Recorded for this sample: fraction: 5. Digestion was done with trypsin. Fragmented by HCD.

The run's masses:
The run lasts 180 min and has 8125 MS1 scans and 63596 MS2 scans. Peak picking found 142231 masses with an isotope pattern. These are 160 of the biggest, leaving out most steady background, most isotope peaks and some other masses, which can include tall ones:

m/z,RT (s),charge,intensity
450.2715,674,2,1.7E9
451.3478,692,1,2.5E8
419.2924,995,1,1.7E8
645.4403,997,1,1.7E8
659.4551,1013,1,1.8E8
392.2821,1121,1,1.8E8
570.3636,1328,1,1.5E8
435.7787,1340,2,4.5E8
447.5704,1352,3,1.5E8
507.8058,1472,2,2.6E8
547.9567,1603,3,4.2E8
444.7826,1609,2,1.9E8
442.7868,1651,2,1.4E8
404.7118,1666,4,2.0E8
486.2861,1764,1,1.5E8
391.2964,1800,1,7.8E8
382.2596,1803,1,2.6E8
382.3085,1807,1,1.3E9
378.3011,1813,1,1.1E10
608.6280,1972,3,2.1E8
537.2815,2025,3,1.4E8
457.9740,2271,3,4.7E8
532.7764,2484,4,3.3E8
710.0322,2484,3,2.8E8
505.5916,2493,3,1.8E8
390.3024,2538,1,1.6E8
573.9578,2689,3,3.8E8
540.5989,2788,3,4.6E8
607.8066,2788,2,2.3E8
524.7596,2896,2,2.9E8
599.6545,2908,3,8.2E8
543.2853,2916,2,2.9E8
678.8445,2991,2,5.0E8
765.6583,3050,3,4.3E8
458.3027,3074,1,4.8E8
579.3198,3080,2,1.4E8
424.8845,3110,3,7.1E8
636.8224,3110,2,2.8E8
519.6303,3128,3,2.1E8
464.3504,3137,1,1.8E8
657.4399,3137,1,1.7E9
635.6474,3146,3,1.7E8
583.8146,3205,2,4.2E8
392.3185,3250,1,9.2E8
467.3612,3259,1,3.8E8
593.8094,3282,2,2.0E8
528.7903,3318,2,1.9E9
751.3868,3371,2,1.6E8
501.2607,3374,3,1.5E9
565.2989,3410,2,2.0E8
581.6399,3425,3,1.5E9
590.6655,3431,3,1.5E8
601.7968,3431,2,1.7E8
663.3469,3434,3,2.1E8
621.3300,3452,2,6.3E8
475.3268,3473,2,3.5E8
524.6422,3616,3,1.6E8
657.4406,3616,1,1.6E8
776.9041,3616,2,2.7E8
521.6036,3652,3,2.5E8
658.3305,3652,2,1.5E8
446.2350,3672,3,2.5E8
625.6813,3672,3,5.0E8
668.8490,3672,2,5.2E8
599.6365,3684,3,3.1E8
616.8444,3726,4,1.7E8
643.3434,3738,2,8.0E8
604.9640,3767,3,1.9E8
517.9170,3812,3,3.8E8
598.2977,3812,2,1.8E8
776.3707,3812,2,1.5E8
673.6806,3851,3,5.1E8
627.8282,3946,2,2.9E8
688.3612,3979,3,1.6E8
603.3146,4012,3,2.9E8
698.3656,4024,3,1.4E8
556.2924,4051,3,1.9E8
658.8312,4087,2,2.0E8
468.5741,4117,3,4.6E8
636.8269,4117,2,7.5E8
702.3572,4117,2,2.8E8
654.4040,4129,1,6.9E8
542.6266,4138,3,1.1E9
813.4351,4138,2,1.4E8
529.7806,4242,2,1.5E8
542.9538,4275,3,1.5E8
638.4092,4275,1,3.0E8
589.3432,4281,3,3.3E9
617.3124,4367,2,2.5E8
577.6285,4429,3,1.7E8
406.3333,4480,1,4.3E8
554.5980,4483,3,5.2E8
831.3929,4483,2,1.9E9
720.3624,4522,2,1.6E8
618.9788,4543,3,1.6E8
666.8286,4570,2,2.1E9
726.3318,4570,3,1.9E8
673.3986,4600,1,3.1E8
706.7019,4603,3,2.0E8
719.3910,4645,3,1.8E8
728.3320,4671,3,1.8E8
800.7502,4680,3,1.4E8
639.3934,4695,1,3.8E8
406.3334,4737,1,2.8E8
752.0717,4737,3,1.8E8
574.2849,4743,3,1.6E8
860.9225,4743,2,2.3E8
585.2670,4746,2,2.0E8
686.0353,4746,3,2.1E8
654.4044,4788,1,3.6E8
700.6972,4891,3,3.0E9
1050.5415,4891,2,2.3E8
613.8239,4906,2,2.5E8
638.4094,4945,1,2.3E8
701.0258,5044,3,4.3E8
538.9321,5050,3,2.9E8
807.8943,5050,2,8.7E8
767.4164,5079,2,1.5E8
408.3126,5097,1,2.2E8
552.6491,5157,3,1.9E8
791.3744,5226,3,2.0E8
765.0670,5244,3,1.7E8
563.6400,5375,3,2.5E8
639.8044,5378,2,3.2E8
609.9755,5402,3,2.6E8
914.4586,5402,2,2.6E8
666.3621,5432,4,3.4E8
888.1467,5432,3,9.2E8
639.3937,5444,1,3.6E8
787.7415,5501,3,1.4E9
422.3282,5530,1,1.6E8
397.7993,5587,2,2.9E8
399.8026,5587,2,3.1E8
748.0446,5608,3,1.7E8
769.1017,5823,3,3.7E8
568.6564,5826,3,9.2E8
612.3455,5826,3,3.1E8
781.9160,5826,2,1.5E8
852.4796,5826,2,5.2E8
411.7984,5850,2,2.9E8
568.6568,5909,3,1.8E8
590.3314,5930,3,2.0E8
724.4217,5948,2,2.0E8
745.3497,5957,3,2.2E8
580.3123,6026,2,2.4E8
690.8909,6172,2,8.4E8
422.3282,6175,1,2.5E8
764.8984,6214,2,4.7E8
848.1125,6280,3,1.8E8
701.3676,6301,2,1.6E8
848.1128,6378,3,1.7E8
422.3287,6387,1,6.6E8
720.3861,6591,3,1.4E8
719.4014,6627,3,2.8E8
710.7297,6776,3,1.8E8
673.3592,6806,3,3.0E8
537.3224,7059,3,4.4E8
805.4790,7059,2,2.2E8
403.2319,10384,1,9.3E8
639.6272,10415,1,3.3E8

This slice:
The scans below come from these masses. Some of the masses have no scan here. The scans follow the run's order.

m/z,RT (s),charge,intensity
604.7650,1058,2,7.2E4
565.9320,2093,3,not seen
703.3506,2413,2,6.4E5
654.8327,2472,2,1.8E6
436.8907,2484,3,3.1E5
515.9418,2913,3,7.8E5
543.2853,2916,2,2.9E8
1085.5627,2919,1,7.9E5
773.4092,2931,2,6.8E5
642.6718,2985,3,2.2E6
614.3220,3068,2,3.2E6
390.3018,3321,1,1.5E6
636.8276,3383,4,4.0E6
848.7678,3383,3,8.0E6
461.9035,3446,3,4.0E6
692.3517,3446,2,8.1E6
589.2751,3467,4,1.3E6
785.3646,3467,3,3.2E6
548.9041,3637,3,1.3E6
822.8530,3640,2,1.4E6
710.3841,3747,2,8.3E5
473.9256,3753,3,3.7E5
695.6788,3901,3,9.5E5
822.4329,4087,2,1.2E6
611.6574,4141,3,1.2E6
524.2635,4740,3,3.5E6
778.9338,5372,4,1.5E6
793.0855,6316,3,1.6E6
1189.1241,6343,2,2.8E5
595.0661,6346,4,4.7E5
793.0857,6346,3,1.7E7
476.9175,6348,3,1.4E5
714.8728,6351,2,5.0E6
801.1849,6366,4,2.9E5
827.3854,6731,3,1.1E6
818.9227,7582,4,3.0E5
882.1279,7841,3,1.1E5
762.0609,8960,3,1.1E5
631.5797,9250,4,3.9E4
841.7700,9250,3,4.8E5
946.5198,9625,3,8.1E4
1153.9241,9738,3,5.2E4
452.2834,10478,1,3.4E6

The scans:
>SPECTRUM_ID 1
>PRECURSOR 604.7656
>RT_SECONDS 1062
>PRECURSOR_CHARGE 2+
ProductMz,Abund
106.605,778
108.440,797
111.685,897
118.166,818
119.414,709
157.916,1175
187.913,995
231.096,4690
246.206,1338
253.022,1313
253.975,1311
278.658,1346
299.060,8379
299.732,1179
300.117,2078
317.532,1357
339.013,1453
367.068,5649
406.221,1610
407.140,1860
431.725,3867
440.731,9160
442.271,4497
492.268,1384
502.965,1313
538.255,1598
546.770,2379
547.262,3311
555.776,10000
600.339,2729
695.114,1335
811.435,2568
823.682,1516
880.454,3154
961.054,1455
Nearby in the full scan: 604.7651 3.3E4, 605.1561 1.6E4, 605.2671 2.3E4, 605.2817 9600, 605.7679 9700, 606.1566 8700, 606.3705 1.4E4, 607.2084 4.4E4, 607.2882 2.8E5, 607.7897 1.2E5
What each peak is: 231.096 [y2], 442.271 [b1], 600.339 [b3], 811.435 [b5], 406.221 [b5(2+)], 300.117 [y3-98], 880.454 [b6-98], 440.731 [b6-98(2+)], 555.776 [prec-98(2+)]
Possible sequences:
- [+304.2071]-HTGPNS[+79.9663]PD (0.99)

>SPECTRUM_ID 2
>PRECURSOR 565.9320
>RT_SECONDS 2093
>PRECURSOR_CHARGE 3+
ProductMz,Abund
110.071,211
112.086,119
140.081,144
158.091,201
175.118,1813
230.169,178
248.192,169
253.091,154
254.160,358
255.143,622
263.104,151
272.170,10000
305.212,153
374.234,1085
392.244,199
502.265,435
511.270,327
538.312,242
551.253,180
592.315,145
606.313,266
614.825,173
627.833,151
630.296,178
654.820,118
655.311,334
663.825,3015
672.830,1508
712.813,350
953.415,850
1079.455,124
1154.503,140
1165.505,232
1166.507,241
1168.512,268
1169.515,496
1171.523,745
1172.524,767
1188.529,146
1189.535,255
What each peak is: 175.118 [y1], 272.170 [y2], 551.253 [b6(2+)], 712.813 [b9(2+)], 158.091 [y1-17], 254.160 [y2-18], 255.143 [y2-17], 502.265 [b6-98(2+)], 606.313 [b8-98(2+)], 663.825 [b9-98(2+)], 253.091 [internal HD], 630.296 [internal PNRFD], 110.071 [imm(H)], 112.086 [imm(R-17)], 305.212 [intact tag]
Possible sequences:
- [+304.2071]-S[+79.9663]PNRFDAHDPR (0.35)

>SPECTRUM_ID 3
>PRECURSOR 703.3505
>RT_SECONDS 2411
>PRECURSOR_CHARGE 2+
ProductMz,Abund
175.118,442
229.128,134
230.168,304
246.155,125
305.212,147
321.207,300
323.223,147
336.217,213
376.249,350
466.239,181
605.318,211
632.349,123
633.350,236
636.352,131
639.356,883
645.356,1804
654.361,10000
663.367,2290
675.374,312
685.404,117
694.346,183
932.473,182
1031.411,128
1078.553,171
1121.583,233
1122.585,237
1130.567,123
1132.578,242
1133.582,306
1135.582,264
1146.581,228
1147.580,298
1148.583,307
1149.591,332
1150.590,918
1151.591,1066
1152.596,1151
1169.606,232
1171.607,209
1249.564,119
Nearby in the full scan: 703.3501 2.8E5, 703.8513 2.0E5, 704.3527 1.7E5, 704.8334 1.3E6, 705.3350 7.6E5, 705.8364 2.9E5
What each peak is: 175.118 [y1], 246.155 [y2], 675.374 [y6], 376.249 [b1], 229.128 [y2-17], 932.473 [y9-98], 633.350 [b4-98], 654.361 [prec-98(2+)], 694.346 [prec-18(2+)], 305.212 [intact tag]
Possible sequences:
- [+304.2071]-ATSS[+79.9663]TQSLAR (0.25)
- [+304.2071]-ATS[+79.9663]STQSLAR (0.15)
- [+304.2071]-AT[+79.9663]SSTQSLAR (0.05)

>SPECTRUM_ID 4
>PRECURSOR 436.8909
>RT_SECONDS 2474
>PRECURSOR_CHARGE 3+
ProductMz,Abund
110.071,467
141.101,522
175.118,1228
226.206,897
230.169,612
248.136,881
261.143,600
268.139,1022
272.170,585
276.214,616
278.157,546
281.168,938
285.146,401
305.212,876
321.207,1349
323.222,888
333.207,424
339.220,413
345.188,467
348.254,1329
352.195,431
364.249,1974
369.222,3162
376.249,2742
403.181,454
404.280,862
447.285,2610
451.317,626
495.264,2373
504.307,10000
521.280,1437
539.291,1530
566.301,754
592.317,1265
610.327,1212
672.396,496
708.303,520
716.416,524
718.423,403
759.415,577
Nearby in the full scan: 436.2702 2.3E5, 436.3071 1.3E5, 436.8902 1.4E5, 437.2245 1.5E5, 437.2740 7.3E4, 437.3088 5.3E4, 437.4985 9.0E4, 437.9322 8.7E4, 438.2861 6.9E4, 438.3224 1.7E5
What each peak is: 175.118 [y1], 272.170 [y2], 369.222 [y3], 708.303 [y6], 403.181 [y7(2+)], 376.249 [b1], 447.285 [b2], 504.307 [b3], 672.396 [b5], 352.195 [y3-17], 539.291 [y5-98], 610.327 [y6-98], 348.254 [a1], 305.212 [intact tag]
Possible sequences:
- [+304.2071]-AAGPATS[+79.9663]PPR (0.95)
- [+304.2071]-AAGPAT[+79.9663]SPPR (0.05)

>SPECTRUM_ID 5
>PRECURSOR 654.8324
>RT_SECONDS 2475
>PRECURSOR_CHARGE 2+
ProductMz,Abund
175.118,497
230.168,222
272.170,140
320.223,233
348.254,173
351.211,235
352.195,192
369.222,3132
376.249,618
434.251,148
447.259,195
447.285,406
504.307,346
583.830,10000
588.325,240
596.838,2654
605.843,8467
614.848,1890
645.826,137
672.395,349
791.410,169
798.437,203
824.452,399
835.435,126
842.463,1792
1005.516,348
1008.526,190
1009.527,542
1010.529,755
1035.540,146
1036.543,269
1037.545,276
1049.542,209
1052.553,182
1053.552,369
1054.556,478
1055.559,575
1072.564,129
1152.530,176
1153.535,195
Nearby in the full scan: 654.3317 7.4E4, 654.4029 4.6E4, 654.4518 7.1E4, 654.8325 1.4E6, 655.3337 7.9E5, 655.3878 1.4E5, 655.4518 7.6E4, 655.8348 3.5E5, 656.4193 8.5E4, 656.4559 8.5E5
The same neutral mass as scan 4, in a different charge state and at about the same time. The peaks in common include scan 4's b1, b2, b3, b5, y1, y2 and y3.
What each peak is: 175.118 [y1], 272.170 [y2], 369.222 [y3], 376.249 [b1], 447.285 [b2], 504.307 [b3], 672.395 [b5], 351.211 [y3-18], 352.195 [y3-17], 835.435 [y9-98], 842.463 [b7-98], 348.254 [a1], 605.843 [prec-98(2+)], 645.826 [prec-18(2+)]
Possible sequences:
- [+304.2071]-AAGPATS[+79.9663]PPR (0.95)

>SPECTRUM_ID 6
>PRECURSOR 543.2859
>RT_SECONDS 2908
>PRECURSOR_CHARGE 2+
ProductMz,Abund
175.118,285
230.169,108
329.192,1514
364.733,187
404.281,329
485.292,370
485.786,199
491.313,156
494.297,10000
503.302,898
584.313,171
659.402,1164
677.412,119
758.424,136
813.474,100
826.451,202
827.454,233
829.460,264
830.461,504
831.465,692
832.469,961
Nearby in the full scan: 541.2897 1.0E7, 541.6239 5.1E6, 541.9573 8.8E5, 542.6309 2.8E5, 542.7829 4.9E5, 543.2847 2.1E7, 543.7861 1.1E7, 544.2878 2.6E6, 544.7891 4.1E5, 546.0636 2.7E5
What each peak is: 175.118 [y1], 329.192 [y3], 404.281 [b1], 491.313 [b2], 584.313 [y6-98], 659.402 [b4-98], 813.474 [b6-98], 494.297 [prec-98(2+)]
Possible sequences:
- [+304.2071]-VSVS[+79.9663]PGR (0.95)

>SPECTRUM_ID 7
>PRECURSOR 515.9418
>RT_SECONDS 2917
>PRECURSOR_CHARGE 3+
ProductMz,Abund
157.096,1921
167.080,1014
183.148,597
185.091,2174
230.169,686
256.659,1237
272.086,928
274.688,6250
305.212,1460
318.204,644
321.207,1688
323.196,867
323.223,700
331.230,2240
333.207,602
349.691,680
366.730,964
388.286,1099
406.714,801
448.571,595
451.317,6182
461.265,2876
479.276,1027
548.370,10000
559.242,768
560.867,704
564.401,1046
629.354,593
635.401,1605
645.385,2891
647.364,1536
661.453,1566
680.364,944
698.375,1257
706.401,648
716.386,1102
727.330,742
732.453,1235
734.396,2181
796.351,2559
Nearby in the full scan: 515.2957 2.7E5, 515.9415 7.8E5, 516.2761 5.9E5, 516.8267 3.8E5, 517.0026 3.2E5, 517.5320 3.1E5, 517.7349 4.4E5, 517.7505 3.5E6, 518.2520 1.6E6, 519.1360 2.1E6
What each peak is: 451.317 [y1], 548.370 [y2], 274.688 [y2(2+)], 635.401 [y3], 318.204 [y3(2+)], 732.453 [y4], 366.730 [y4(2+)], 559.242 [b2], 727.330 [b4], 461.265 [b2-98], 629.354 [b4-98], 716.386 [b5-98], 796.351 [b5-18], 157.096 [internal SP-28], 167.080 [internal SP-18], 185.091 [internal SP], 305.212 [intact tag]
Possible sequences:
- [+304.2071]-SS[+79.9663]PASPSPK[+304.2071] (0.75)
- [+304.2071]-S[+79.9663]SPASPSPK[+304.2071] (0.15)
- [+304.2071]-SSPAS[+79.9663]PSPK[+304.2071] (0.05)

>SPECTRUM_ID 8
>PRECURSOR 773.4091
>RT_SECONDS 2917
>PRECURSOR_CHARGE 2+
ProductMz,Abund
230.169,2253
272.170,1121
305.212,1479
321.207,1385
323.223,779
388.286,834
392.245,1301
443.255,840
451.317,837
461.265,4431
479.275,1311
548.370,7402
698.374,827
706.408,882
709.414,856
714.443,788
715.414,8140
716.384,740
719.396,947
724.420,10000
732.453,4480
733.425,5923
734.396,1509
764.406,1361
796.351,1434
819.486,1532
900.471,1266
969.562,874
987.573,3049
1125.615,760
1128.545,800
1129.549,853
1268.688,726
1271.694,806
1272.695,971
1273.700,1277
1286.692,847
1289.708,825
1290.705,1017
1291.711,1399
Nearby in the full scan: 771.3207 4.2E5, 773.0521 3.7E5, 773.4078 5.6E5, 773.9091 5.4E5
What each peak is: 451.317 [y1], 548.370 [y2], 732.453 [y4], 819.486 [y5], 987.573 [y7], 392.245 [b1], 714.443 [y4-18], 969.562 [y7-18], 461.265 [b2-98], 716.384 [b5-98], 796.351 [b5-18], 900.471 [b7-98], 724.420 [prec-98(2+)], 764.406 [prec-18(2+)], 305.212 [intact tag]
Possible sequences:
- [+304.2071]-SS[+79.9663]PASPSPK[+304.2071] (0.98)

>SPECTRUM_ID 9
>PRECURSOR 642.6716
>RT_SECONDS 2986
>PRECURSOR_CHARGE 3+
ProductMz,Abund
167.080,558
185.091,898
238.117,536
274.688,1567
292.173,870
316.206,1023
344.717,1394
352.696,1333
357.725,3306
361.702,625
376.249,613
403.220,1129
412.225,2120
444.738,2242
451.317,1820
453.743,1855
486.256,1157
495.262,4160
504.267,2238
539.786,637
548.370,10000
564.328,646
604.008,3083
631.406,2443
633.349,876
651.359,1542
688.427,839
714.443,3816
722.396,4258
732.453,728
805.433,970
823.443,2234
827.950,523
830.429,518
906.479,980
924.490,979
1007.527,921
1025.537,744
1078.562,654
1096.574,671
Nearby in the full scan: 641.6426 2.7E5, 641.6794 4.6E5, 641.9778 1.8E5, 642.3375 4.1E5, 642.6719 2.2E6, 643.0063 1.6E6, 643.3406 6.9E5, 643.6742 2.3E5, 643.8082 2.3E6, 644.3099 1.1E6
What each peak is: 451.317 [y1], 548.370 [y2], 274.688 [y2(2+)], 830.429 [y4], 376.249 [b1], 564.328 [b3], 651.359 [b4], 722.396 [b5], 823.443 [b6], 924.490 [b7], 1025.537 [b8], 1096.574 [b9], 631.406 [y3-98], 316.206 [y3-98(2+)], 732.453 [y4-98], 633.349 [b4-18], 805.433 [b6-18], 906.479 [b7-18], 1007.527 [b8-18], 1078.562 [b9-18]
Possible sequences:
- [+304.2071]-ATSSATTTATT[+79.9663]PK[+304.2071] (0.99)

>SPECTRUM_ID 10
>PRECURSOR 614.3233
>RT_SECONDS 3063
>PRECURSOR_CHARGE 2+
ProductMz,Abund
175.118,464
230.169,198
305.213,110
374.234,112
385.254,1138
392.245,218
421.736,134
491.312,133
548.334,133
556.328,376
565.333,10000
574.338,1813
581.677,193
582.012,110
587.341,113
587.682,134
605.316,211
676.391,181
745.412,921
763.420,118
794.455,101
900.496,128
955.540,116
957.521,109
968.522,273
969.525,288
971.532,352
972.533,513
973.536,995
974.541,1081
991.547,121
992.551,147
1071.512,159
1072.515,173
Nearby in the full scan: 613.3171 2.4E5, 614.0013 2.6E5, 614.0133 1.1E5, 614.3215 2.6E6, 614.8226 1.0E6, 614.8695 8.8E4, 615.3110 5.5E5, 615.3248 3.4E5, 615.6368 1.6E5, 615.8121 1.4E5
What each peak is: 175.118 [y1], 385.254 [y3], 392.245 [b1], 491.312 [b2], 548.334 [b3], 676.391 [b4], 745.412 [b5-98], 955.540 [b7-98], 565.333 [prec-98(2+)], 605.316 [prec-18(2+)], 305.213 [intact tag]
Possible sequences:
- [+304.2071]-SVGQS[+79.9663]PLR (0.99)

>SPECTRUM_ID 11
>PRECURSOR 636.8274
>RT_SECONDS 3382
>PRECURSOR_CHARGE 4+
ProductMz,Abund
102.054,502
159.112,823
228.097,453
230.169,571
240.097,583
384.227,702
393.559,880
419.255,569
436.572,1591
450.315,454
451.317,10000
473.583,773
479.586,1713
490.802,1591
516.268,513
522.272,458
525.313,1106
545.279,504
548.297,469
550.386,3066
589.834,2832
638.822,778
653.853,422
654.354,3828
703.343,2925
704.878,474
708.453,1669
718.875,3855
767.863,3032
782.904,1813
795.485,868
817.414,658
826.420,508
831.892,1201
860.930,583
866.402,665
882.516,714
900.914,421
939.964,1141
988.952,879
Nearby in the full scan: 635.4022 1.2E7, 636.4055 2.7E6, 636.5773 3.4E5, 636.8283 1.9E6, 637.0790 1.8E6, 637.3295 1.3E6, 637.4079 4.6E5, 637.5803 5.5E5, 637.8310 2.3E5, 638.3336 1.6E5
What each peak is: 451.317 [y1], 550.386 [y2], 708.453 [y4], 795.485 [y5], 882.516 [y6], 419.255 [b1], 548.297 [b2], 490.802 [b3(2+)], 638.822 [b5(2+)], 703.343 [b6(2+)], 767.863 [b7(2+)], 831.892 [b8(2+)], 525.313 [b4-98(2+)], 589.834 [b5-98(2+)], 654.354 [b6-98(2+)], 718.875 [b7-98(2+)], 782.904 [b8-98(2+)], 826.420 [b9-98(2+)], 866.402 [b9-18(2+)], 988.952 [b12-18(2+)], 102.054 [imm(E)]
Possible sequences:
- [+304.2071]-NEK[+304.2071]S[+79.9663]EEEQSSASVK[+304.2071] (0.99)

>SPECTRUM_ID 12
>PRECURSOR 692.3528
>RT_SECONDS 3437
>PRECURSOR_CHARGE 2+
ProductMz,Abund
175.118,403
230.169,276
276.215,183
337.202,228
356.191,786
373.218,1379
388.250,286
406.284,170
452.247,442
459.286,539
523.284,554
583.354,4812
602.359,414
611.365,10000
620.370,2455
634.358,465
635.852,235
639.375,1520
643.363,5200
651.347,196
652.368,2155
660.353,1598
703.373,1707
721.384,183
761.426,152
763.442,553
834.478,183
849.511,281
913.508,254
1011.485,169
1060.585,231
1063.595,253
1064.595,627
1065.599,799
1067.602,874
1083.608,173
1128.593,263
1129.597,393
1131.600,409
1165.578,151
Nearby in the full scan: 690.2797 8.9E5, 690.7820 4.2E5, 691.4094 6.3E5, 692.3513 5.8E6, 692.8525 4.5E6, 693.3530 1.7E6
What each peak is: 175.118 [y1], 373.218 [y3], 583.354 [y5], 452.247 [b1], 523.284 [b2], 1011.485 [b6], 356.191 [y3-17], 763.442 [y7-98], 834.478 [y8-98], 459.286 [b2-64], 703.373 [b4-98], 913.508 [b6-98], 643.363 [prec-98(2+)], 660.353 [prec-64(2+)]
Possible sequences:
- [+304.2071]-M[+15.9949]APT[+79.9663]PIPTR (0.99)

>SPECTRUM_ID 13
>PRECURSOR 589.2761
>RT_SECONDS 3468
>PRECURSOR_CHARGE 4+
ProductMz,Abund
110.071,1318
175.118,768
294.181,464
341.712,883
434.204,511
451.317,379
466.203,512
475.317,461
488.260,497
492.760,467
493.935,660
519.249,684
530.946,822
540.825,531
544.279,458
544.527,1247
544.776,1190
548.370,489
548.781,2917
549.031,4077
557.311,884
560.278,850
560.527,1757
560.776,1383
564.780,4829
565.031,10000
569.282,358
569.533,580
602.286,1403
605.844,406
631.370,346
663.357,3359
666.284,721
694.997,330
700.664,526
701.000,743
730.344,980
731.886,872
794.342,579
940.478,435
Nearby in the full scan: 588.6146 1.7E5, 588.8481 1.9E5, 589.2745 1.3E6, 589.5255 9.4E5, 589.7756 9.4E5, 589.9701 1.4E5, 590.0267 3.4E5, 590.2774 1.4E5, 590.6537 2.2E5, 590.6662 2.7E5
What each peak is: 175.118 [y1], 519.249 [y4], 666.284 [y5], 794.342 [y6], 466.203 [y7(2+)], 602.286 [y5-64], 730.344 [y6-64], 434.204 [y7-64(2+)], 294.181 [b3-98(2+)], 492.760 [b7-98(2+)], 605.844 [b9-98(2+)], 663.357 [b10-98(2+)], 731.886 [b11-98(2+)], 564.780 [prec-98(4+)], 110.071 [imm(H)], 565.031 [prec-98(4+) 13C]
Possible sequences:
- [+304.2071]-GS[+79.9663]RGPENLLDHQM[+15.9949]NTER (0.95)

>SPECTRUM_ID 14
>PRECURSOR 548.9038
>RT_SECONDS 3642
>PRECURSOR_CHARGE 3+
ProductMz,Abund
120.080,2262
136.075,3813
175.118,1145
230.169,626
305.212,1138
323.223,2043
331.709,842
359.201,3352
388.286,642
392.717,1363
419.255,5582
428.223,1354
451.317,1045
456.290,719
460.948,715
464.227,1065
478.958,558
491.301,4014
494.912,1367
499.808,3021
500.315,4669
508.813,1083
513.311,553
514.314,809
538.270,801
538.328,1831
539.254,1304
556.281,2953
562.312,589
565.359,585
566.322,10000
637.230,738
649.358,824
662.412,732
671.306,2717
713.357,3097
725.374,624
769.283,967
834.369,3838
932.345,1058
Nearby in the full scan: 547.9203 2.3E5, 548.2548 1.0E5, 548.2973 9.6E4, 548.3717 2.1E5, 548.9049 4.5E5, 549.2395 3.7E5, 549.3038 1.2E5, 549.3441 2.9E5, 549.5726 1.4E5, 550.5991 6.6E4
What each peak is: 175.118 [y1], 359.201 [y3], 769.283 [y6], 932.345 [y7], 419.255 [b1], 566.322 [b2], 713.357 [b3], 428.223 [y4-98], 556.281 [y5-98], 637.230 [y5-17], 671.306 [y6-98], 834.369 [y7-98], 649.358 [b3-64], 538.328 [a2], 120.080 [imm(F)], 136.075 [imm(Y)], 305.212 [intact tag]
Possible sequences:
- [+304.2071]-NFM[+15.9949]YDQS[+79.9663]PSR (0.98)

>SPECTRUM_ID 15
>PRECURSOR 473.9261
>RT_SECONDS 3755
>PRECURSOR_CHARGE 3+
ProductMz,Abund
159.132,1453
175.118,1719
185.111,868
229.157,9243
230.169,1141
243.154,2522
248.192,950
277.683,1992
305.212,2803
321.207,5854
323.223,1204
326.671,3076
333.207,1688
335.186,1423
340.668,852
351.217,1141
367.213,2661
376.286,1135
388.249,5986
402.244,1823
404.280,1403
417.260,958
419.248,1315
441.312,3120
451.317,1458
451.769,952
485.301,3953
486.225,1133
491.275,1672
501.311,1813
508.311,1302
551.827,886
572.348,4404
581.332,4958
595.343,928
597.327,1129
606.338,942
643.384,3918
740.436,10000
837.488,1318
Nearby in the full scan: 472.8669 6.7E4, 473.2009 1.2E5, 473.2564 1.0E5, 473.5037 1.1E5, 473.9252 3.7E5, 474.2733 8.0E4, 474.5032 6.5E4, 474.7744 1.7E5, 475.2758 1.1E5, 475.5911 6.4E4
What each peak is: 175.118 [y1], 402.244 [y3], 501.311 [y4], 572.348 [y5], 643.384 [y6], 740.436 [y7], 837.488 [y8], 419.248 [y8(2+)], 486.225 [b1], 485.301 [b2-98], 305.212 [intact tag]
Possible sequences:
- [+304.2071]-T[+79.9663]PPPAAVVQR (0.99)

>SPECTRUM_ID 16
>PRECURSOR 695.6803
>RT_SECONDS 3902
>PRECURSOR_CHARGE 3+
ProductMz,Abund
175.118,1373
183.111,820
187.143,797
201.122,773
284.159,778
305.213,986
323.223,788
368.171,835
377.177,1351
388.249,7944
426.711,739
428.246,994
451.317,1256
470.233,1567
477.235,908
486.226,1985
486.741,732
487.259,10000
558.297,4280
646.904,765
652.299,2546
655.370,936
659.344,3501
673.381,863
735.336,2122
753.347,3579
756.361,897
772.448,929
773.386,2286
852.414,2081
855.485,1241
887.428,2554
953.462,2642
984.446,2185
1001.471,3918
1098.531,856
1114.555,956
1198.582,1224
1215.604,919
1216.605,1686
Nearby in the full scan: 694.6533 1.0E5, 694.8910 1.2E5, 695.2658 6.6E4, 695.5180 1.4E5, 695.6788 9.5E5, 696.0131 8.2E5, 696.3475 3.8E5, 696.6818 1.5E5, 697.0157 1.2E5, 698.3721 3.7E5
What each peak is: 175.118 [y1], 487.259 [y4], 558.297 [y5], 659.344 [y6], 773.386 [y7], 887.428 [y8], 1001.471 [y9], 1114.555 [y10], 1215.604 [y11], 486.226 [b1], 470.233 [y4-17], 756.361 [y7-17], 984.446 [y9-17], 652.299 [b3-18], 673.381 [b4-98], 753.347 [b4-18], 772.448 [b5-98], 852.414 [b5-18], 953.462 [b6-18], 183.111 [internal TV-18], 201.122 [internal TV], 428.246 [internal VTLN], 305.213 [intact tag]
Possible sequences:
- [+304.2071]-T[+79.9663]PSTVTLNNNTAPTNR (0.99)

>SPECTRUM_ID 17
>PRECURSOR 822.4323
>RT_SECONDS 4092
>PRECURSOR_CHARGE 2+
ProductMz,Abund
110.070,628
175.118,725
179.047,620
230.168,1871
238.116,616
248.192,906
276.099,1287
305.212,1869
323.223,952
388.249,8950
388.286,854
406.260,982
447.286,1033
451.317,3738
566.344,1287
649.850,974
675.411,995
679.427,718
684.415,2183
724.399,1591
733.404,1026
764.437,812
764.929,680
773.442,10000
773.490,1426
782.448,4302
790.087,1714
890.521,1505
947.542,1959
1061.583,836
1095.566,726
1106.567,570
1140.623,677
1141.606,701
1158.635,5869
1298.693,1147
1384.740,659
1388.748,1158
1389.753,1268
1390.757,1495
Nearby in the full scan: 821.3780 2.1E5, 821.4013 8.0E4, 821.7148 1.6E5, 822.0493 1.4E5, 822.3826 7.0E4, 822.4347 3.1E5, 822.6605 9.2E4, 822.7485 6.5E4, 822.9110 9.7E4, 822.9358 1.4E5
What each peak is: 451.317 [y1], 566.344 [y2], 679.427 [y3], 890.521 [y5], 947.542 [y6], 1061.583 [y7], 1158.635 [y8], 1140.623 [y8-18], 1141.606 [y8-17], 1095.566 [b8-98], 773.442 [prec-98(2+)], 305.212 [intact tag]
Possible sequences:
- [+304.2071]-T[+79.9663]PNGPNIDK[+304.2071] (0.99)

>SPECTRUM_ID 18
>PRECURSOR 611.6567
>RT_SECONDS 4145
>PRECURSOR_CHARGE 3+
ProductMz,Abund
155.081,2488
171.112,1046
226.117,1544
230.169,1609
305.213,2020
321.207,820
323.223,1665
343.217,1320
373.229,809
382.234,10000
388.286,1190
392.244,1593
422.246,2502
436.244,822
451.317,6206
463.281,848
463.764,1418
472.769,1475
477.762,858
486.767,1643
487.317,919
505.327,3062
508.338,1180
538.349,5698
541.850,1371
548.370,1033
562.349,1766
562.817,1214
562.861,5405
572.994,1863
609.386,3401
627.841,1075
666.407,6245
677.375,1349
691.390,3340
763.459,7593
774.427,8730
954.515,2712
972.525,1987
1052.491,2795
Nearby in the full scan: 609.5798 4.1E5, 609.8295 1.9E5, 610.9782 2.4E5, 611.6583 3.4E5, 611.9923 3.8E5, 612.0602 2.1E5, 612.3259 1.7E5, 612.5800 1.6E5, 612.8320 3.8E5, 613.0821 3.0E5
What each peak is: 451.317 [y1], 538.349 [y2], 609.386 [y3], 666.407 [y4], 763.459 [y5], 382.234 [y5(2+)], 392.244 [b1], 505.327 [b2], 562.349 [b3], 691.390 [b4], 373.229 [y5-18(2+)], 472.769 [y7-17(2+)], 487.317 [b2-18], 774.427 [b5-98], 972.525 [b7-98], 1052.491 [b7-18], 155.081 [internal PG], 171.112 [internal IG], 226.117 [internal PGA], 305.213 [intact tag]
Possible sequences:
- [+304.2071]-SIGET[+79.9663]PTPGASK[+304.2071] (0.99)

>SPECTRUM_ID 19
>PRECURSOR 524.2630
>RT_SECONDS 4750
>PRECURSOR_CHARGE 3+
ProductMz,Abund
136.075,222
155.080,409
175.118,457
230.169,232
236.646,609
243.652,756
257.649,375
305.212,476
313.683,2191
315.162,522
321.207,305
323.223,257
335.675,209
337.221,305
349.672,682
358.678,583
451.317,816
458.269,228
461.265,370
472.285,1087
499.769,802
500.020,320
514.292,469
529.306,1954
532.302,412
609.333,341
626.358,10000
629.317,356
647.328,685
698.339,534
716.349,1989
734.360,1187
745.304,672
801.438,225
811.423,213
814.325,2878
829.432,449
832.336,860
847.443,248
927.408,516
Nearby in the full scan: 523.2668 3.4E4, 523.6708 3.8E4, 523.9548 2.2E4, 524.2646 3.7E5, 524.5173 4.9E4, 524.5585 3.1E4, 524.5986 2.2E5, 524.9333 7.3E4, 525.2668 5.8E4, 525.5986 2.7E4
What each peak is: 175.118 [y1], 472.285 [y4], 236.646 [y4(2+)], 529.306 [y5], 626.358 [y6], 313.683 [y6(2+)], 745.304 [b4], 832.336 [b5], 609.333 [y6-17], 461.265 [b2-98], 532.302 [b3-98], 647.328 [b4-98], 734.360 [b5-98], 814.325 [b5-18], 847.443 [b6-98], 927.408 [b6-18], 155.080 [internal PG], 305.212 [intact tag]
Possible sequences:
- [+304.2071]-SS[+79.9663]ADSLPGPISR (0.60)
- [+304.2071]-S[+79.9663]SADSLPGPISR (0.35)

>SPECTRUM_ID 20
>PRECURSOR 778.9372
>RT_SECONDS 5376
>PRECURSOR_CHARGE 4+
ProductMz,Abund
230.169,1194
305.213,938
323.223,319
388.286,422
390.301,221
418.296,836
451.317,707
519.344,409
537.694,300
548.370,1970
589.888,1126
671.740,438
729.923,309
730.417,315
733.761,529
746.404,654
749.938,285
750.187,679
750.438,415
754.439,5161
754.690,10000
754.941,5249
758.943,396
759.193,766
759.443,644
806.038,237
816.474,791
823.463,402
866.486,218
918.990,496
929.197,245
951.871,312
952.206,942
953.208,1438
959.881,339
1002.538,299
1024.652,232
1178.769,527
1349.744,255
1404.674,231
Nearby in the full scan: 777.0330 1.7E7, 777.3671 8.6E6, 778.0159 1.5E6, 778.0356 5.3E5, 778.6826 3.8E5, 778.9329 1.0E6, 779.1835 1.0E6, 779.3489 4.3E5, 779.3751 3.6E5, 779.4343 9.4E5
What each peak is: 451.317 [y1], 548.370 [y2], 1178.769 [y5], 589.888 [y5(2+)], 806.038 [y6(2+)], 537.694 [y6(3+)], 671.740 [y10(3+)], 733.761 [y12(3+)], 418.296 [b1], 519.344 [b2], 816.474 [b5-98], 1002.538 [b7-98], 1404.674 [b11-98], 918.990 [b12-98(2+)], 390.301 [a1], 754.439 [prec-98(4+)], 305.213 [intact tag], 754.690 [prec-98(4+) 13C], 754.941 [prec-98(4+) 13C2]
Possible sequences:
- [+304.2071]-LTLS[+79.9663]DGESGEEK[+304.2071]PTK[+304.2071]PK[+304.2071] (0.85)
- [+304.2071]-LTLSDGES[+79.9663]GEEK[+304.2071]PTK[+304.2071]PK[+304.2071] (0.10)

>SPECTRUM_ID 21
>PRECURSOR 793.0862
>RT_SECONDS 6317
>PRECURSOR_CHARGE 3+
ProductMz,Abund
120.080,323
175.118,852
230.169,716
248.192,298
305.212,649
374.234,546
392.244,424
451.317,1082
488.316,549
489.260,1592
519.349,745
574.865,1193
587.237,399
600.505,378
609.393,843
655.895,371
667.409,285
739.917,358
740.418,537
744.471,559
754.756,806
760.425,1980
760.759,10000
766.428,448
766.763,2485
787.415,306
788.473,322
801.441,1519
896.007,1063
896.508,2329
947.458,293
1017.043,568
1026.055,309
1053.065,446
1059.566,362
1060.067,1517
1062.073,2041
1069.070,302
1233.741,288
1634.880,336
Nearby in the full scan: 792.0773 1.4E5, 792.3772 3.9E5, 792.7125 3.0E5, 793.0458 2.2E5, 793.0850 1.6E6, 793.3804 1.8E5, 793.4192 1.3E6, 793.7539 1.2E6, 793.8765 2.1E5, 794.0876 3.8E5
What each peak is: 175.118 [y1], 488.316 [y4], 801.441 [y7], 1233.741 [y8], 896.007 [y13(2+)], 587.237 [b2], 489.260 [b2-98], 947.458 [b6-98], 739.917 [b8-98(2+)], 760.425 [prec-98(3+)], 787.415 [prec-17(3+)], 305.212 [intact tag], 740.418 [b8-98(2+) 13C]
Possible sequences:
- [+304.2071]-S[+79.9663]DSELEVK[+304.2071]PSESLLR (0.80)

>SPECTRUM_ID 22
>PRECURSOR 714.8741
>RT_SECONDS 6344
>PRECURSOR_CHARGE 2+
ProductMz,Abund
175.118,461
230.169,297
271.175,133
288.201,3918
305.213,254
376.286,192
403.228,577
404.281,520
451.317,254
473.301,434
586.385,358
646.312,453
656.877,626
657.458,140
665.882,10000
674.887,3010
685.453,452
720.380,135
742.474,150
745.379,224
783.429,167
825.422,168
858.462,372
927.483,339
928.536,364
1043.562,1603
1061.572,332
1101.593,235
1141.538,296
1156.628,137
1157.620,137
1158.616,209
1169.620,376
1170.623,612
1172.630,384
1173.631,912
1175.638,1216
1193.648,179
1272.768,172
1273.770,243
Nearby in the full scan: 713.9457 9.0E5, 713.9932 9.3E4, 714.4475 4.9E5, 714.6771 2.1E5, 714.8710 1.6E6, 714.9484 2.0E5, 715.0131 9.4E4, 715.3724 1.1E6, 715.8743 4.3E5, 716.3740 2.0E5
What each peak is: 175.118 [y1], 288.201 [y2], 403.228 [y3], 646.312 [y6], 745.379 [y7], 858.462 [y8], 404.281 [b1], 783.429 [b4], 1141.538 [b8], 271.175 [y2-17], 927.483 [y9-98], 473.301 [b2-98], 586.385 [b3-98], 685.453 [b4-98], 742.474 [b5-98], 928.536 [b7-98], 1043.562 [b8-98], 376.286 [a1], 665.882 [prec-98(2+)], 305.213 [intact tag]
Possible sequences:
- [+304.2071]-VS[+79.9663]LVGADDLR (0.99)

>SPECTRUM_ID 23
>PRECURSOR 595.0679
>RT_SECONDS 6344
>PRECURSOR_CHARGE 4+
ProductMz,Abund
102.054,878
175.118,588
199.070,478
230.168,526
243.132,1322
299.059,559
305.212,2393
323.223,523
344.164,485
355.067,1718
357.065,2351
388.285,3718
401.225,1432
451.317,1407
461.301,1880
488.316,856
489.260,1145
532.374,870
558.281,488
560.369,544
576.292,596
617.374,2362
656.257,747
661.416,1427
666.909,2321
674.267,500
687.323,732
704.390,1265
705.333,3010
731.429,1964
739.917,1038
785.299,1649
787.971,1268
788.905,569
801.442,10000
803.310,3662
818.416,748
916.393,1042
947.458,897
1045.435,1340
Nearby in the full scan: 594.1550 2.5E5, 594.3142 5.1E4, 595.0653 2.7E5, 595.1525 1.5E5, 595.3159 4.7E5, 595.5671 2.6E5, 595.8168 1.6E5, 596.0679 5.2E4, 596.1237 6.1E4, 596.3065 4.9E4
What each peak is: 175.118 [y1], 488.316 [y4], 704.390 [y6], 801.442 [y7], 401.225 [y7(2+)], 617.374 [y8(2+)], 666.909 [y9(2+)], 731.429 [y10(2+)], 787.971 [y11(2+)], 674.267 [b3], 803.310 [b4], 916.393 [b5], 1045.435 [b6], 788.905 [b8(2+)], 489.260 [b2-98], 576.292 [b3-98], 656.257 [b3-18], 705.333 [b4-98], 785.299 [b4-18], 818.416 [b5-98], 947.458 [b6-98], 739.917 [b8-98(2+)], 243.132 [internal EL], 532.374 [internal VK[+304.2071]], 661.416 [internal EVK[+304.2071]], 102.054 [imm(E)], 305.212 [intact tag]
Possible sequences:
- [+304.2071]-S[+79.9663]DSELEVK[+304.2071]PSESLLR (0.98)

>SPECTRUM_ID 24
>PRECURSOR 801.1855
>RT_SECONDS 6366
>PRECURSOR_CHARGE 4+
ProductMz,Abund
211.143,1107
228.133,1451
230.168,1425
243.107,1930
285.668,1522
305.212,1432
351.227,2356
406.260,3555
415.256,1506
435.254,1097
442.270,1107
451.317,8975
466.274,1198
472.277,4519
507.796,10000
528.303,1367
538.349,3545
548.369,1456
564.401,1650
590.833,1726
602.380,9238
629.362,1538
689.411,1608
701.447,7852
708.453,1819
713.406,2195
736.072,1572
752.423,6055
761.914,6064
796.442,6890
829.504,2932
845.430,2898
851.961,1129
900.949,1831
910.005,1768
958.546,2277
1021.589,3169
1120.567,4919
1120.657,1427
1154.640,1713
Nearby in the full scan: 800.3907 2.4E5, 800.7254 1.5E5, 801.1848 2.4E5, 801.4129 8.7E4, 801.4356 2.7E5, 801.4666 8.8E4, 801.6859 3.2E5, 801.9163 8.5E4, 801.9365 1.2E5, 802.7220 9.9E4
What each peak is: 451.317 [y1], 538.349 [y2], 708.453 [y4], 1021.589 [y7], 1120.657 [y8], 629.362 [y9(2+)], 713.406 [y11(2+)], 845.430 [y13(2+)], 406.260 [b1], 602.380 [b3], 701.447 [b4], 829.504 [b5], 796.442 [y13-98(2+)], 900.949 [y14-17(2+)], 910.005 [y15-98(2+)], 1154.640 [b9-18], 228.133 [internal VQ], 243.107 [internal QN], 305.212 [intact tag]
Possible sequences:
- [+304.2071]-TPVVQNAASIVQPS[+79.9663]PAHVGQQGLSK[+304.2071] (0.98)

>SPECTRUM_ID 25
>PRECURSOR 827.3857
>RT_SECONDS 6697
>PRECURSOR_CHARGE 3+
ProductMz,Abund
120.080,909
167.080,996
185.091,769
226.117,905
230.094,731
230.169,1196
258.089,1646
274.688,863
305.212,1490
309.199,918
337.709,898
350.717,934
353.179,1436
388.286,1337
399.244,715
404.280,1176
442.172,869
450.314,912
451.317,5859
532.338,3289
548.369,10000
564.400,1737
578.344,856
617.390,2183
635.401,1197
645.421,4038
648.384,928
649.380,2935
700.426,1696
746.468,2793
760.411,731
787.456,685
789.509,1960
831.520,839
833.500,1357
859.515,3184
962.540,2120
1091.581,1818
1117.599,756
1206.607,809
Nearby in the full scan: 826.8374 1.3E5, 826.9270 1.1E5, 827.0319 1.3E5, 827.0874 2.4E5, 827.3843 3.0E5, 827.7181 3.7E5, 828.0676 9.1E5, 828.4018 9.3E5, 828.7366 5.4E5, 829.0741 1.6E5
What each peak is: 451.317 [y1], 548.369 [y2], 274.688 [y2(2+)], 532.338 [b3], 645.421 [b4], 746.468 [b5], 833.500 [b6], 962.540 [b7], 1091.581 [b8], 1206.607 [b9], 617.390 [y3-98], 309.199 [y3-98(2+)], 120.080 [imm(F)], 305.212 [intact tag]
Possible sequences:
- [+304.2071]-GGLLTSEEDSGFS[+79.9663]TS[+79.9663]PK[+304.2071] (0.45)
- [+304.2071]-GGLLTSEEDSGFST[+79.9663]S[+79.9663]PK[+304.2071] (0.25)
- [+304.2071]-GGLLTSEEDS[+79.9663]GFSTS[+79.9663]PK[+304.2071] (0.15)

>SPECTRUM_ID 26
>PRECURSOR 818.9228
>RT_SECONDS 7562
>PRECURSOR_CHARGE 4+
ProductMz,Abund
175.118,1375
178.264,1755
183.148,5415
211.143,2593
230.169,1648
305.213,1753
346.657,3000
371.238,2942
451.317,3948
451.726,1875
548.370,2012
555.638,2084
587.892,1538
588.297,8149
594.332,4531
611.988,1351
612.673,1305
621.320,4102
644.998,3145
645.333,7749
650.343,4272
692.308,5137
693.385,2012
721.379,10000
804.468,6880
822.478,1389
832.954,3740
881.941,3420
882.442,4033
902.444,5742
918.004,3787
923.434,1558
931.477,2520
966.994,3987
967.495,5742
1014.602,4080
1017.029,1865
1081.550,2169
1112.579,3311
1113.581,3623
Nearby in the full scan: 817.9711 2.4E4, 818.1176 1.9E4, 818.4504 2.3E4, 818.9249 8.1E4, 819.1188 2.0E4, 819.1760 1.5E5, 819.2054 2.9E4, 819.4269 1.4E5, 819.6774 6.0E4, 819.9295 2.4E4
What each peak is: 175.118 [y1], 371.238 [y3], 692.308 [y6], 346.657 [y6(2+)], 902.444 [y8], 451.726 [y8(2+)], 1112.579 [y10], 621.320 [y11(2+)], 881.941 [b9(2+)], 588.297 [b9(3+)], 931.477 [b10(2+)], 966.994 [b11(2+)], 644.998 [b11(3+)], 594.332 [y6-98], 804.468 [y8-98], 1014.602 [y10-98], 832.954 [b9-98(2+)], 918.004 [b11-98(2+)], 183.148 [internal PL-28], 211.143 [internal PL], 305.213 [intact tag], 882.442 [b9(2+) 13C], 967.495 [b11(2+) 13C], 1113.581 [y10 13C]
Possible sequences:
- [+304.2071]-K[+304.2071]RDS[+79.9663]ETIEDVAVEPLPLPGS[+79.9663]PVR (0.45)
- [+304.2071]-K[+304.2071]RDSET[+79.9663]IEDVAVEPLPLPGS[+79.9663]PVR (0.35)

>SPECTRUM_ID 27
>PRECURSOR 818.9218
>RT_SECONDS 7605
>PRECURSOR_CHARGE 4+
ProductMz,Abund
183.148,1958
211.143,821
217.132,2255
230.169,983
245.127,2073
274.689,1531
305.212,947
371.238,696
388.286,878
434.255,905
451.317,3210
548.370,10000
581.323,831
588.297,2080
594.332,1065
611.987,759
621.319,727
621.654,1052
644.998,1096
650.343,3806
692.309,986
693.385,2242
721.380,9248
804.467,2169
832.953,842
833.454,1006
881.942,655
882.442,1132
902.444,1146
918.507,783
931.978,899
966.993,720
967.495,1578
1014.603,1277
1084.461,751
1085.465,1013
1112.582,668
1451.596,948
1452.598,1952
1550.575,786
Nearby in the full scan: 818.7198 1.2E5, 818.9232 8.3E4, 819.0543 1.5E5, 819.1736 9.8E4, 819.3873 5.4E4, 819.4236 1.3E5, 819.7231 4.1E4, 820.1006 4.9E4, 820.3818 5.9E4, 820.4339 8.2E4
What each peak is: 371.238 [y3], 692.309 [y6], 902.444 [y8], 1112.582 [y10], 621.319 [y11(2+)], 881.942 [b9(2+)], 588.297 [b9(3+)], 966.993 [b11(2+)], 644.998 [b11(3+)], 594.332 [y6-98], 804.467 [y8-98], 1014.603 [y10-98], 832.953 [b9-98(2+)], 305.212 [intact tag], 833.454 [b9-98(2+) 13C], 882.442 [b9(2+) 13C], 967.495 [b11(2+) 13C]
Possible sequences:
- [+304.2071]-K[+304.2071]RDS[+79.9663]ETIEDVAVEPLPLPGS[+79.9663]PVR (0.50)
- [+304.2071]-K[+304.2071]RDSET[+79.9663]IEDVAVEPLPLPGS[+79.9663]PVR (0.30)

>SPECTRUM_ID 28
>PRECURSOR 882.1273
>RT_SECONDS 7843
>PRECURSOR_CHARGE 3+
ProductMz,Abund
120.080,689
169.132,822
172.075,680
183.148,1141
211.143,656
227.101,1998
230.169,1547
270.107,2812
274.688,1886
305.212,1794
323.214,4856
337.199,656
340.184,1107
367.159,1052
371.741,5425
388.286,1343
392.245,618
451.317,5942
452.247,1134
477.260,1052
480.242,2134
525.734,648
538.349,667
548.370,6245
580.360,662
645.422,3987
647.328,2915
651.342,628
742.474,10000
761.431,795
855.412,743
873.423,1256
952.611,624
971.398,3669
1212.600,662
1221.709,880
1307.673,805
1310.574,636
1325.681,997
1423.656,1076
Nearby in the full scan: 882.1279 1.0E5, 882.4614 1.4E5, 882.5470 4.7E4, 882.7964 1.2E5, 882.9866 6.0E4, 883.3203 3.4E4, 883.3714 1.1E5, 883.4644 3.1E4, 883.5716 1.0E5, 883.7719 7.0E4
What each peak is: 451.317 [y1], 548.370 [y2], 274.688 [y2(2+)], 645.422 [y3], 323.214 [y3(2+)], 742.474 [y4], 371.741 [y4(2+)], 952.611 [y6], 1221.709 [y9], 477.260 [b2], 971.398 [b6], 1310.574 [b9], 1423.656 [b10], 647.328 [b4-98], 873.423 [b6-98], 1212.600 [b9-98], 1325.681 [b10-98], 183.148 [internal LP-28], 211.143 [internal LP], 227.101 [internal PE], 270.107 [internal PGD], 340.184 [internal PEL], 367.159 [internal PGDP], 480.242 [internal PGDPL], 305.212 [intact tag]
Possible sequences:
- [+304.2071]-GDTS[+79.9663]PEPELLPGDPLPPPK[+304.2071] (0.90)
- [+304.2071]-GDT[+79.9663]SPEPELLPGDPLPPPK[+304.2071] (0.10)

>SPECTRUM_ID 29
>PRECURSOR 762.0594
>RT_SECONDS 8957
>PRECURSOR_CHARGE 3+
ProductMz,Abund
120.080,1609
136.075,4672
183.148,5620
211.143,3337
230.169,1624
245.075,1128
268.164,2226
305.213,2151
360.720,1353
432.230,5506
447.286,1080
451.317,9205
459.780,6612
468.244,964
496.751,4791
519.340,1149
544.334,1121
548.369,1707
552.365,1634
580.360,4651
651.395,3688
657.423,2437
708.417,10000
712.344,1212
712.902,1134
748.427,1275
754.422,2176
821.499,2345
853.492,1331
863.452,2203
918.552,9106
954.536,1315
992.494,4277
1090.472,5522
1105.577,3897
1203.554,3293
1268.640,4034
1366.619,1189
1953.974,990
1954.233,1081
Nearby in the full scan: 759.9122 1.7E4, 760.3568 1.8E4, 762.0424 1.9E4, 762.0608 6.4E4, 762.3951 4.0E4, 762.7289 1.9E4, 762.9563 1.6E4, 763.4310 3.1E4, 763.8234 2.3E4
What each peak is: 451.317 [y1], 580.360 [y2], 651.395 [y3], 708.417 [y4], 821.499 [y5], 918.552 [y6], 459.780 [y6(2+)], 1090.472 [b6], 1203.554 [b7], 1366.619 [b8], 748.427 [b4-98], 863.452 [b5-98], 992.494 [b6-98], 1105.577 [b7-98], 1268.640 [b8-98], 183.148 [internal PL-28], 211.143 [internal PL], 245.075 [internal DE], 268.164 [internal PLG], 468.244 [internal PLGAE], 120.080 [imm(F)], 136.075 [imm(Y)], 305.213 [intact tag]
Possible sequences:
- [+304.2071]-NLS[+79.9663]FDELYPLGAEK[+304.2071] (0.90)

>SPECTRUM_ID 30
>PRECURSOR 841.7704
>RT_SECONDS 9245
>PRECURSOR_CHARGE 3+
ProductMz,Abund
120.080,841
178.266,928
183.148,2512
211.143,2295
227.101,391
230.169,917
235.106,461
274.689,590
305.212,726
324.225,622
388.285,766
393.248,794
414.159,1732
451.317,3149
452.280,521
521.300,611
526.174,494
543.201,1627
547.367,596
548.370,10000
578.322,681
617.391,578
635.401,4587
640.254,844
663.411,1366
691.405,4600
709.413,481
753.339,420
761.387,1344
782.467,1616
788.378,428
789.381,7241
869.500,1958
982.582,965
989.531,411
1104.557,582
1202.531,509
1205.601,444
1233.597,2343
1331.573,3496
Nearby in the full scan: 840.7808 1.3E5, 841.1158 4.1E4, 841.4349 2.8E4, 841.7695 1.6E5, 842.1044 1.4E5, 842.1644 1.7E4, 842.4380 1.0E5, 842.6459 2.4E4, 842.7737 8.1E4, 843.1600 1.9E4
What each peak is: 451.317 [y1], 548.370 [y2], 274.689 [y2(2+)], 635.401 [y3], 782.467 [y4], 869.500 [y5], 982.582 [y6], 452.280 [b1], 789.381 [b4], 1202.531 [b8], 1331.573 [b9], 617.391 [y3-18], 521.300 [b2-98], 578.322 [b3-98], 691.405 [b4-98], 989.531 [b7-98], 1104.557 [b8-98], 1233.597 [b9-98], 761.387 [a4], 183.148 [internal LP-28], 211.143 [internal LP], 227.101 [internal EP], 235.106 [internal SF], 324.225 [internal PIL], 414.159 [internal PSND], 543.201 [internal PSNDE], 640.254 [internal PSNDEP], 120.080 [imm(F)], 305.212 [intact tag]
Possible sequences:
- [+304.2071]-FS[+79.9663]GLPSNDEPILSFSPK[+304.2071] (0.98)

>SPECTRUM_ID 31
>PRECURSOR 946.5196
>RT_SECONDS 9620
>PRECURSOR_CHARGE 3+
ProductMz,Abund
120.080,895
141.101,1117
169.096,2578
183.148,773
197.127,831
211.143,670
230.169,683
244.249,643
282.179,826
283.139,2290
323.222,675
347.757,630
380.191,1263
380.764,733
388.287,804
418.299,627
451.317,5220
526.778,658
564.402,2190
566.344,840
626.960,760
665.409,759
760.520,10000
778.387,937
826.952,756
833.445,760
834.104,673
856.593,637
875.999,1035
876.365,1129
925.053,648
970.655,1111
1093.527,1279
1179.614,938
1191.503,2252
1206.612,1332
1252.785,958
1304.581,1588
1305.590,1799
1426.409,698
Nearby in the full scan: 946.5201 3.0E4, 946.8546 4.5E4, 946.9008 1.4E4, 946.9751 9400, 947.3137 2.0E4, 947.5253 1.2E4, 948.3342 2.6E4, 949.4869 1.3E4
What each peak is: 451.317 [y1], 564.402 [y2], 760.520 [y4], 380.764 [y4(2+)], 970.655 [y6], 1252.785 [y9], 925.053 [y15(2+)], 876.365 [b5], 1191.503 [b8], 1304.581 [b9], 778.387 [b5-98], 1093.527 [b8-98], 1206.612 [b9-98], 141.101 [internal PA-28], 169.096 [internal PA], 183.148 [internal IP-28], 197.127 [internal PV], 211.143 [internal IP], 282.179 [internal IPA], 283.139 [internal PAN], 380.191 [internal PANP], 1305.590 [b9 13C]
Possible sequences:
- [+304.2071]-TSS[+79.9663]TDLSDIPALPANPIPVIK[+304.2071] (0.35)
- [+304.2071]-TS[+79.9663]STDLSDIPALPANPIPVIK[+304.2071] (0.30)
- [+304.2071]-TSST[+79.9663]DLSDIPALPANPIPVIK[+304.2071] (0.15)
- [+304.2071]-T[+79.9663]SSTDLSDIPALPANPIPVIK[+304.2071] (0.10)

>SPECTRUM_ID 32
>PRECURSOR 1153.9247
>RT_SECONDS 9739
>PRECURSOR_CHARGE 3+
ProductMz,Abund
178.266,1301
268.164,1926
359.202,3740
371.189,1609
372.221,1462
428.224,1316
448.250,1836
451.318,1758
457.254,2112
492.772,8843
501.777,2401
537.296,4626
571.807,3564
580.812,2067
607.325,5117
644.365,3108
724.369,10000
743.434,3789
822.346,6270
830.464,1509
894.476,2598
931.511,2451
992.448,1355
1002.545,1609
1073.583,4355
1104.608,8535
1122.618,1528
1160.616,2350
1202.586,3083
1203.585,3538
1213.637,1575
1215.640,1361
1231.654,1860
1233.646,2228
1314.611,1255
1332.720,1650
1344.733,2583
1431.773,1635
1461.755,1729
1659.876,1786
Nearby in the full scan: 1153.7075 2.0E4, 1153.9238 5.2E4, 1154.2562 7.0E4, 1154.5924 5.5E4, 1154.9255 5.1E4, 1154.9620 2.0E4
What each peak is: 359.202 [y3], 822.346 [y7], 992.448 [y9], 1202.586 [y11], 644.365 [b4], 743.434 [b5], 830.464 [b6], 931.511 [b7], 1002.545 [b8], 1073.583 [b9], 1160.616 [b10], 1231.654 [b11], 1344.733 [b12], 1431.773 [b13], 1659.876 [b15], 428.224 [y4-98], 724.369 [y7-98], 894.476 [y9-98], 1104.608 [y11-98], 1233.646 [y12-98], 1314.611 [y12-17], 1332.720 [y13-98], 1461.755 [y14-98], 1213.637 [b11-18], 268.164 [internal PLG], 371.189 [internal LQE], 1203.585 [y11 13C]
Possible sequences:
- [+304.2071]-GPGQVSTAASALSLDLQEVEPLGLPQAS[+79.9663]PSR (0.98)

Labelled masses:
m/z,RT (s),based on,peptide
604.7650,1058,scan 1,[+304.2071]-HTGPNS[+79.9663]PD
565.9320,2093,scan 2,[+304.2071]-S[+79.9663]PNRFDAHDPR (only a guess)
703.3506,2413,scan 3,[+304.2071]-ATSS[+79.9663]TQSLAR (only a guess)
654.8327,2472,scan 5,[+304.2071]-AAGPATS[+79.9663]PPR
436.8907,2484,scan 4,[+304.2071]-AAGPATS[+79.9663]PPR (site uncertain)
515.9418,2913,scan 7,[+304.2071]-SS[+79.9663]PASPSPK[+304.2071] (site uncertain)
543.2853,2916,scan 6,[+304.2071]-VSVS[+79.9663]PGR
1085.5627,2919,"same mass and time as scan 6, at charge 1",[+304.2071]-VSVS[+79.9663]PGR
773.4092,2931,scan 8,[+304.2071]-SS[+79.9663]PASPSPK[+304.2071]
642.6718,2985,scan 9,[+304.2071]-ATSSATTTATT[+79.9663]PK[+304.2071]
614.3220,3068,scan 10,[+304.2071]-SVGQS[+79.9663]PLR
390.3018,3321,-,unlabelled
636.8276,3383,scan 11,[+304.2071]-NEK[+304.2071]S[+79.9663]EEEQSSASVK[+304.2071]
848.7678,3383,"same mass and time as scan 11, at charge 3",[+304.2071]-NEK[+304.2071]S[+79.9663]EEEQSSASVK[+304.2071]
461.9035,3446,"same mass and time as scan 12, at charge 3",[+304.2071]-M[+15.9949]APT[+79.9663]PIPTR
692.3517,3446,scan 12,[+304.2071]-M[+15.9949]APT[+79.9663]PIPTR
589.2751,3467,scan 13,[+304.2071]-GS[+79.9663]RGPENLLDHQM[+15.9949]NTER
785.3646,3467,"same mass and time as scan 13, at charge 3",[+304.2071]-GS[+79.9663]RGPENLLDHQM[+15.9949]NTER
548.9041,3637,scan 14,[+304.2071]-NFM[+15.9949]YDQS[+79.9663]PSR
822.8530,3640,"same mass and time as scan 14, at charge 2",[+304.2071]-NFM[+15.9949]YDQS[+79.9663]PSR
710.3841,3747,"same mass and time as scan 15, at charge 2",[+304.2071]-T[+79.9663]PPPAAVVQR
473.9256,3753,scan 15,[+304.2071]-T[+79.9663]PPPAAVVQR
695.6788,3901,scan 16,[+304.2071]-T[+79.9663]PSTVTLNNNTAPTNR
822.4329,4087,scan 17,[+304.2071]-T[+79.9663]PNGPNIDK[+304.2071]
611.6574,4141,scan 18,[+304.2071]-SIGET[+79.9663]PTPGASK[+304.2071]
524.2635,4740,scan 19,[+304.2071]-SS[+79.9663]ADSLPGPISR (site uncertain)
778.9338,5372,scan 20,[+304.2071]-LTLS[+79.9663]DGESGEEK[+304.2071]PTK[+304.2071]PK[+304.2071] (site uncertain)
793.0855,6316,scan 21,[+304.2071]-S[+79.9663]DSELEVK[+304.2071]PSESLLR (uncertain)
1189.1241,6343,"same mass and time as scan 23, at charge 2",[+304.2071]-S[+79.9663]DSELEVK[+304.2071]PSESLLR
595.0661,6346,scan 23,[+304.2071]-S[+79.9663]DSELEVK[+304.2071]PSESLLR
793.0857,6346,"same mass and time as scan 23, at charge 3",[+304.2071]-S[+79.9663]DSELEVK[+304.2071]PSESLLR
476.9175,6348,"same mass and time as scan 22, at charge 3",[+304.2071]-VS[+79.9663]LVGADDLR
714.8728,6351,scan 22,[+304.2071]-VS[+79.9663]LVGADDLR
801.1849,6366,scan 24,[+304.2071]-TPVVQNAASIVQPS[+79.9663]PAHVGQQGLSK[+304.2071]
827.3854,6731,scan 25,[+304.2071]-GGLLTSEEDSGFS[+79.9663]TS[+79.9663]PK[+304.2071] (site uncertain)
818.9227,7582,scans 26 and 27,[+304.2071]-K[+304.2071]RDS[+79.9663]ETIEDVAVEPLPLPGS[+79.9663]PVR (site uncertain)
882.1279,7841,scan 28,[+304.2071]-GDTS[+79.9663]PEPELLPGDPLPPPK[+304.2071] (site uncertain)
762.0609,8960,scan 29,[+304.2071]-NLS[+79.9663]FDELYPLGAEK[+304.2071]
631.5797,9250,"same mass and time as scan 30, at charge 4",[+304.2071]-FS[+79.9663]GLPSNDEPILSFSPK[+304.2071]
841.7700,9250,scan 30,[+304.2071]-FS[+79.9663]GLPSNDEPILSFSPK[+304.2071]
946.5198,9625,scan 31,[+304.2071]-TSS[+79.9663]TDLSDIPALPANPIPVIK[+304.2071] (site uncertain)
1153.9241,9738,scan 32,[+304.2071]-GPGQVSTAASALSLDLQEVEPLGLPQAS[+79.9663]PSR
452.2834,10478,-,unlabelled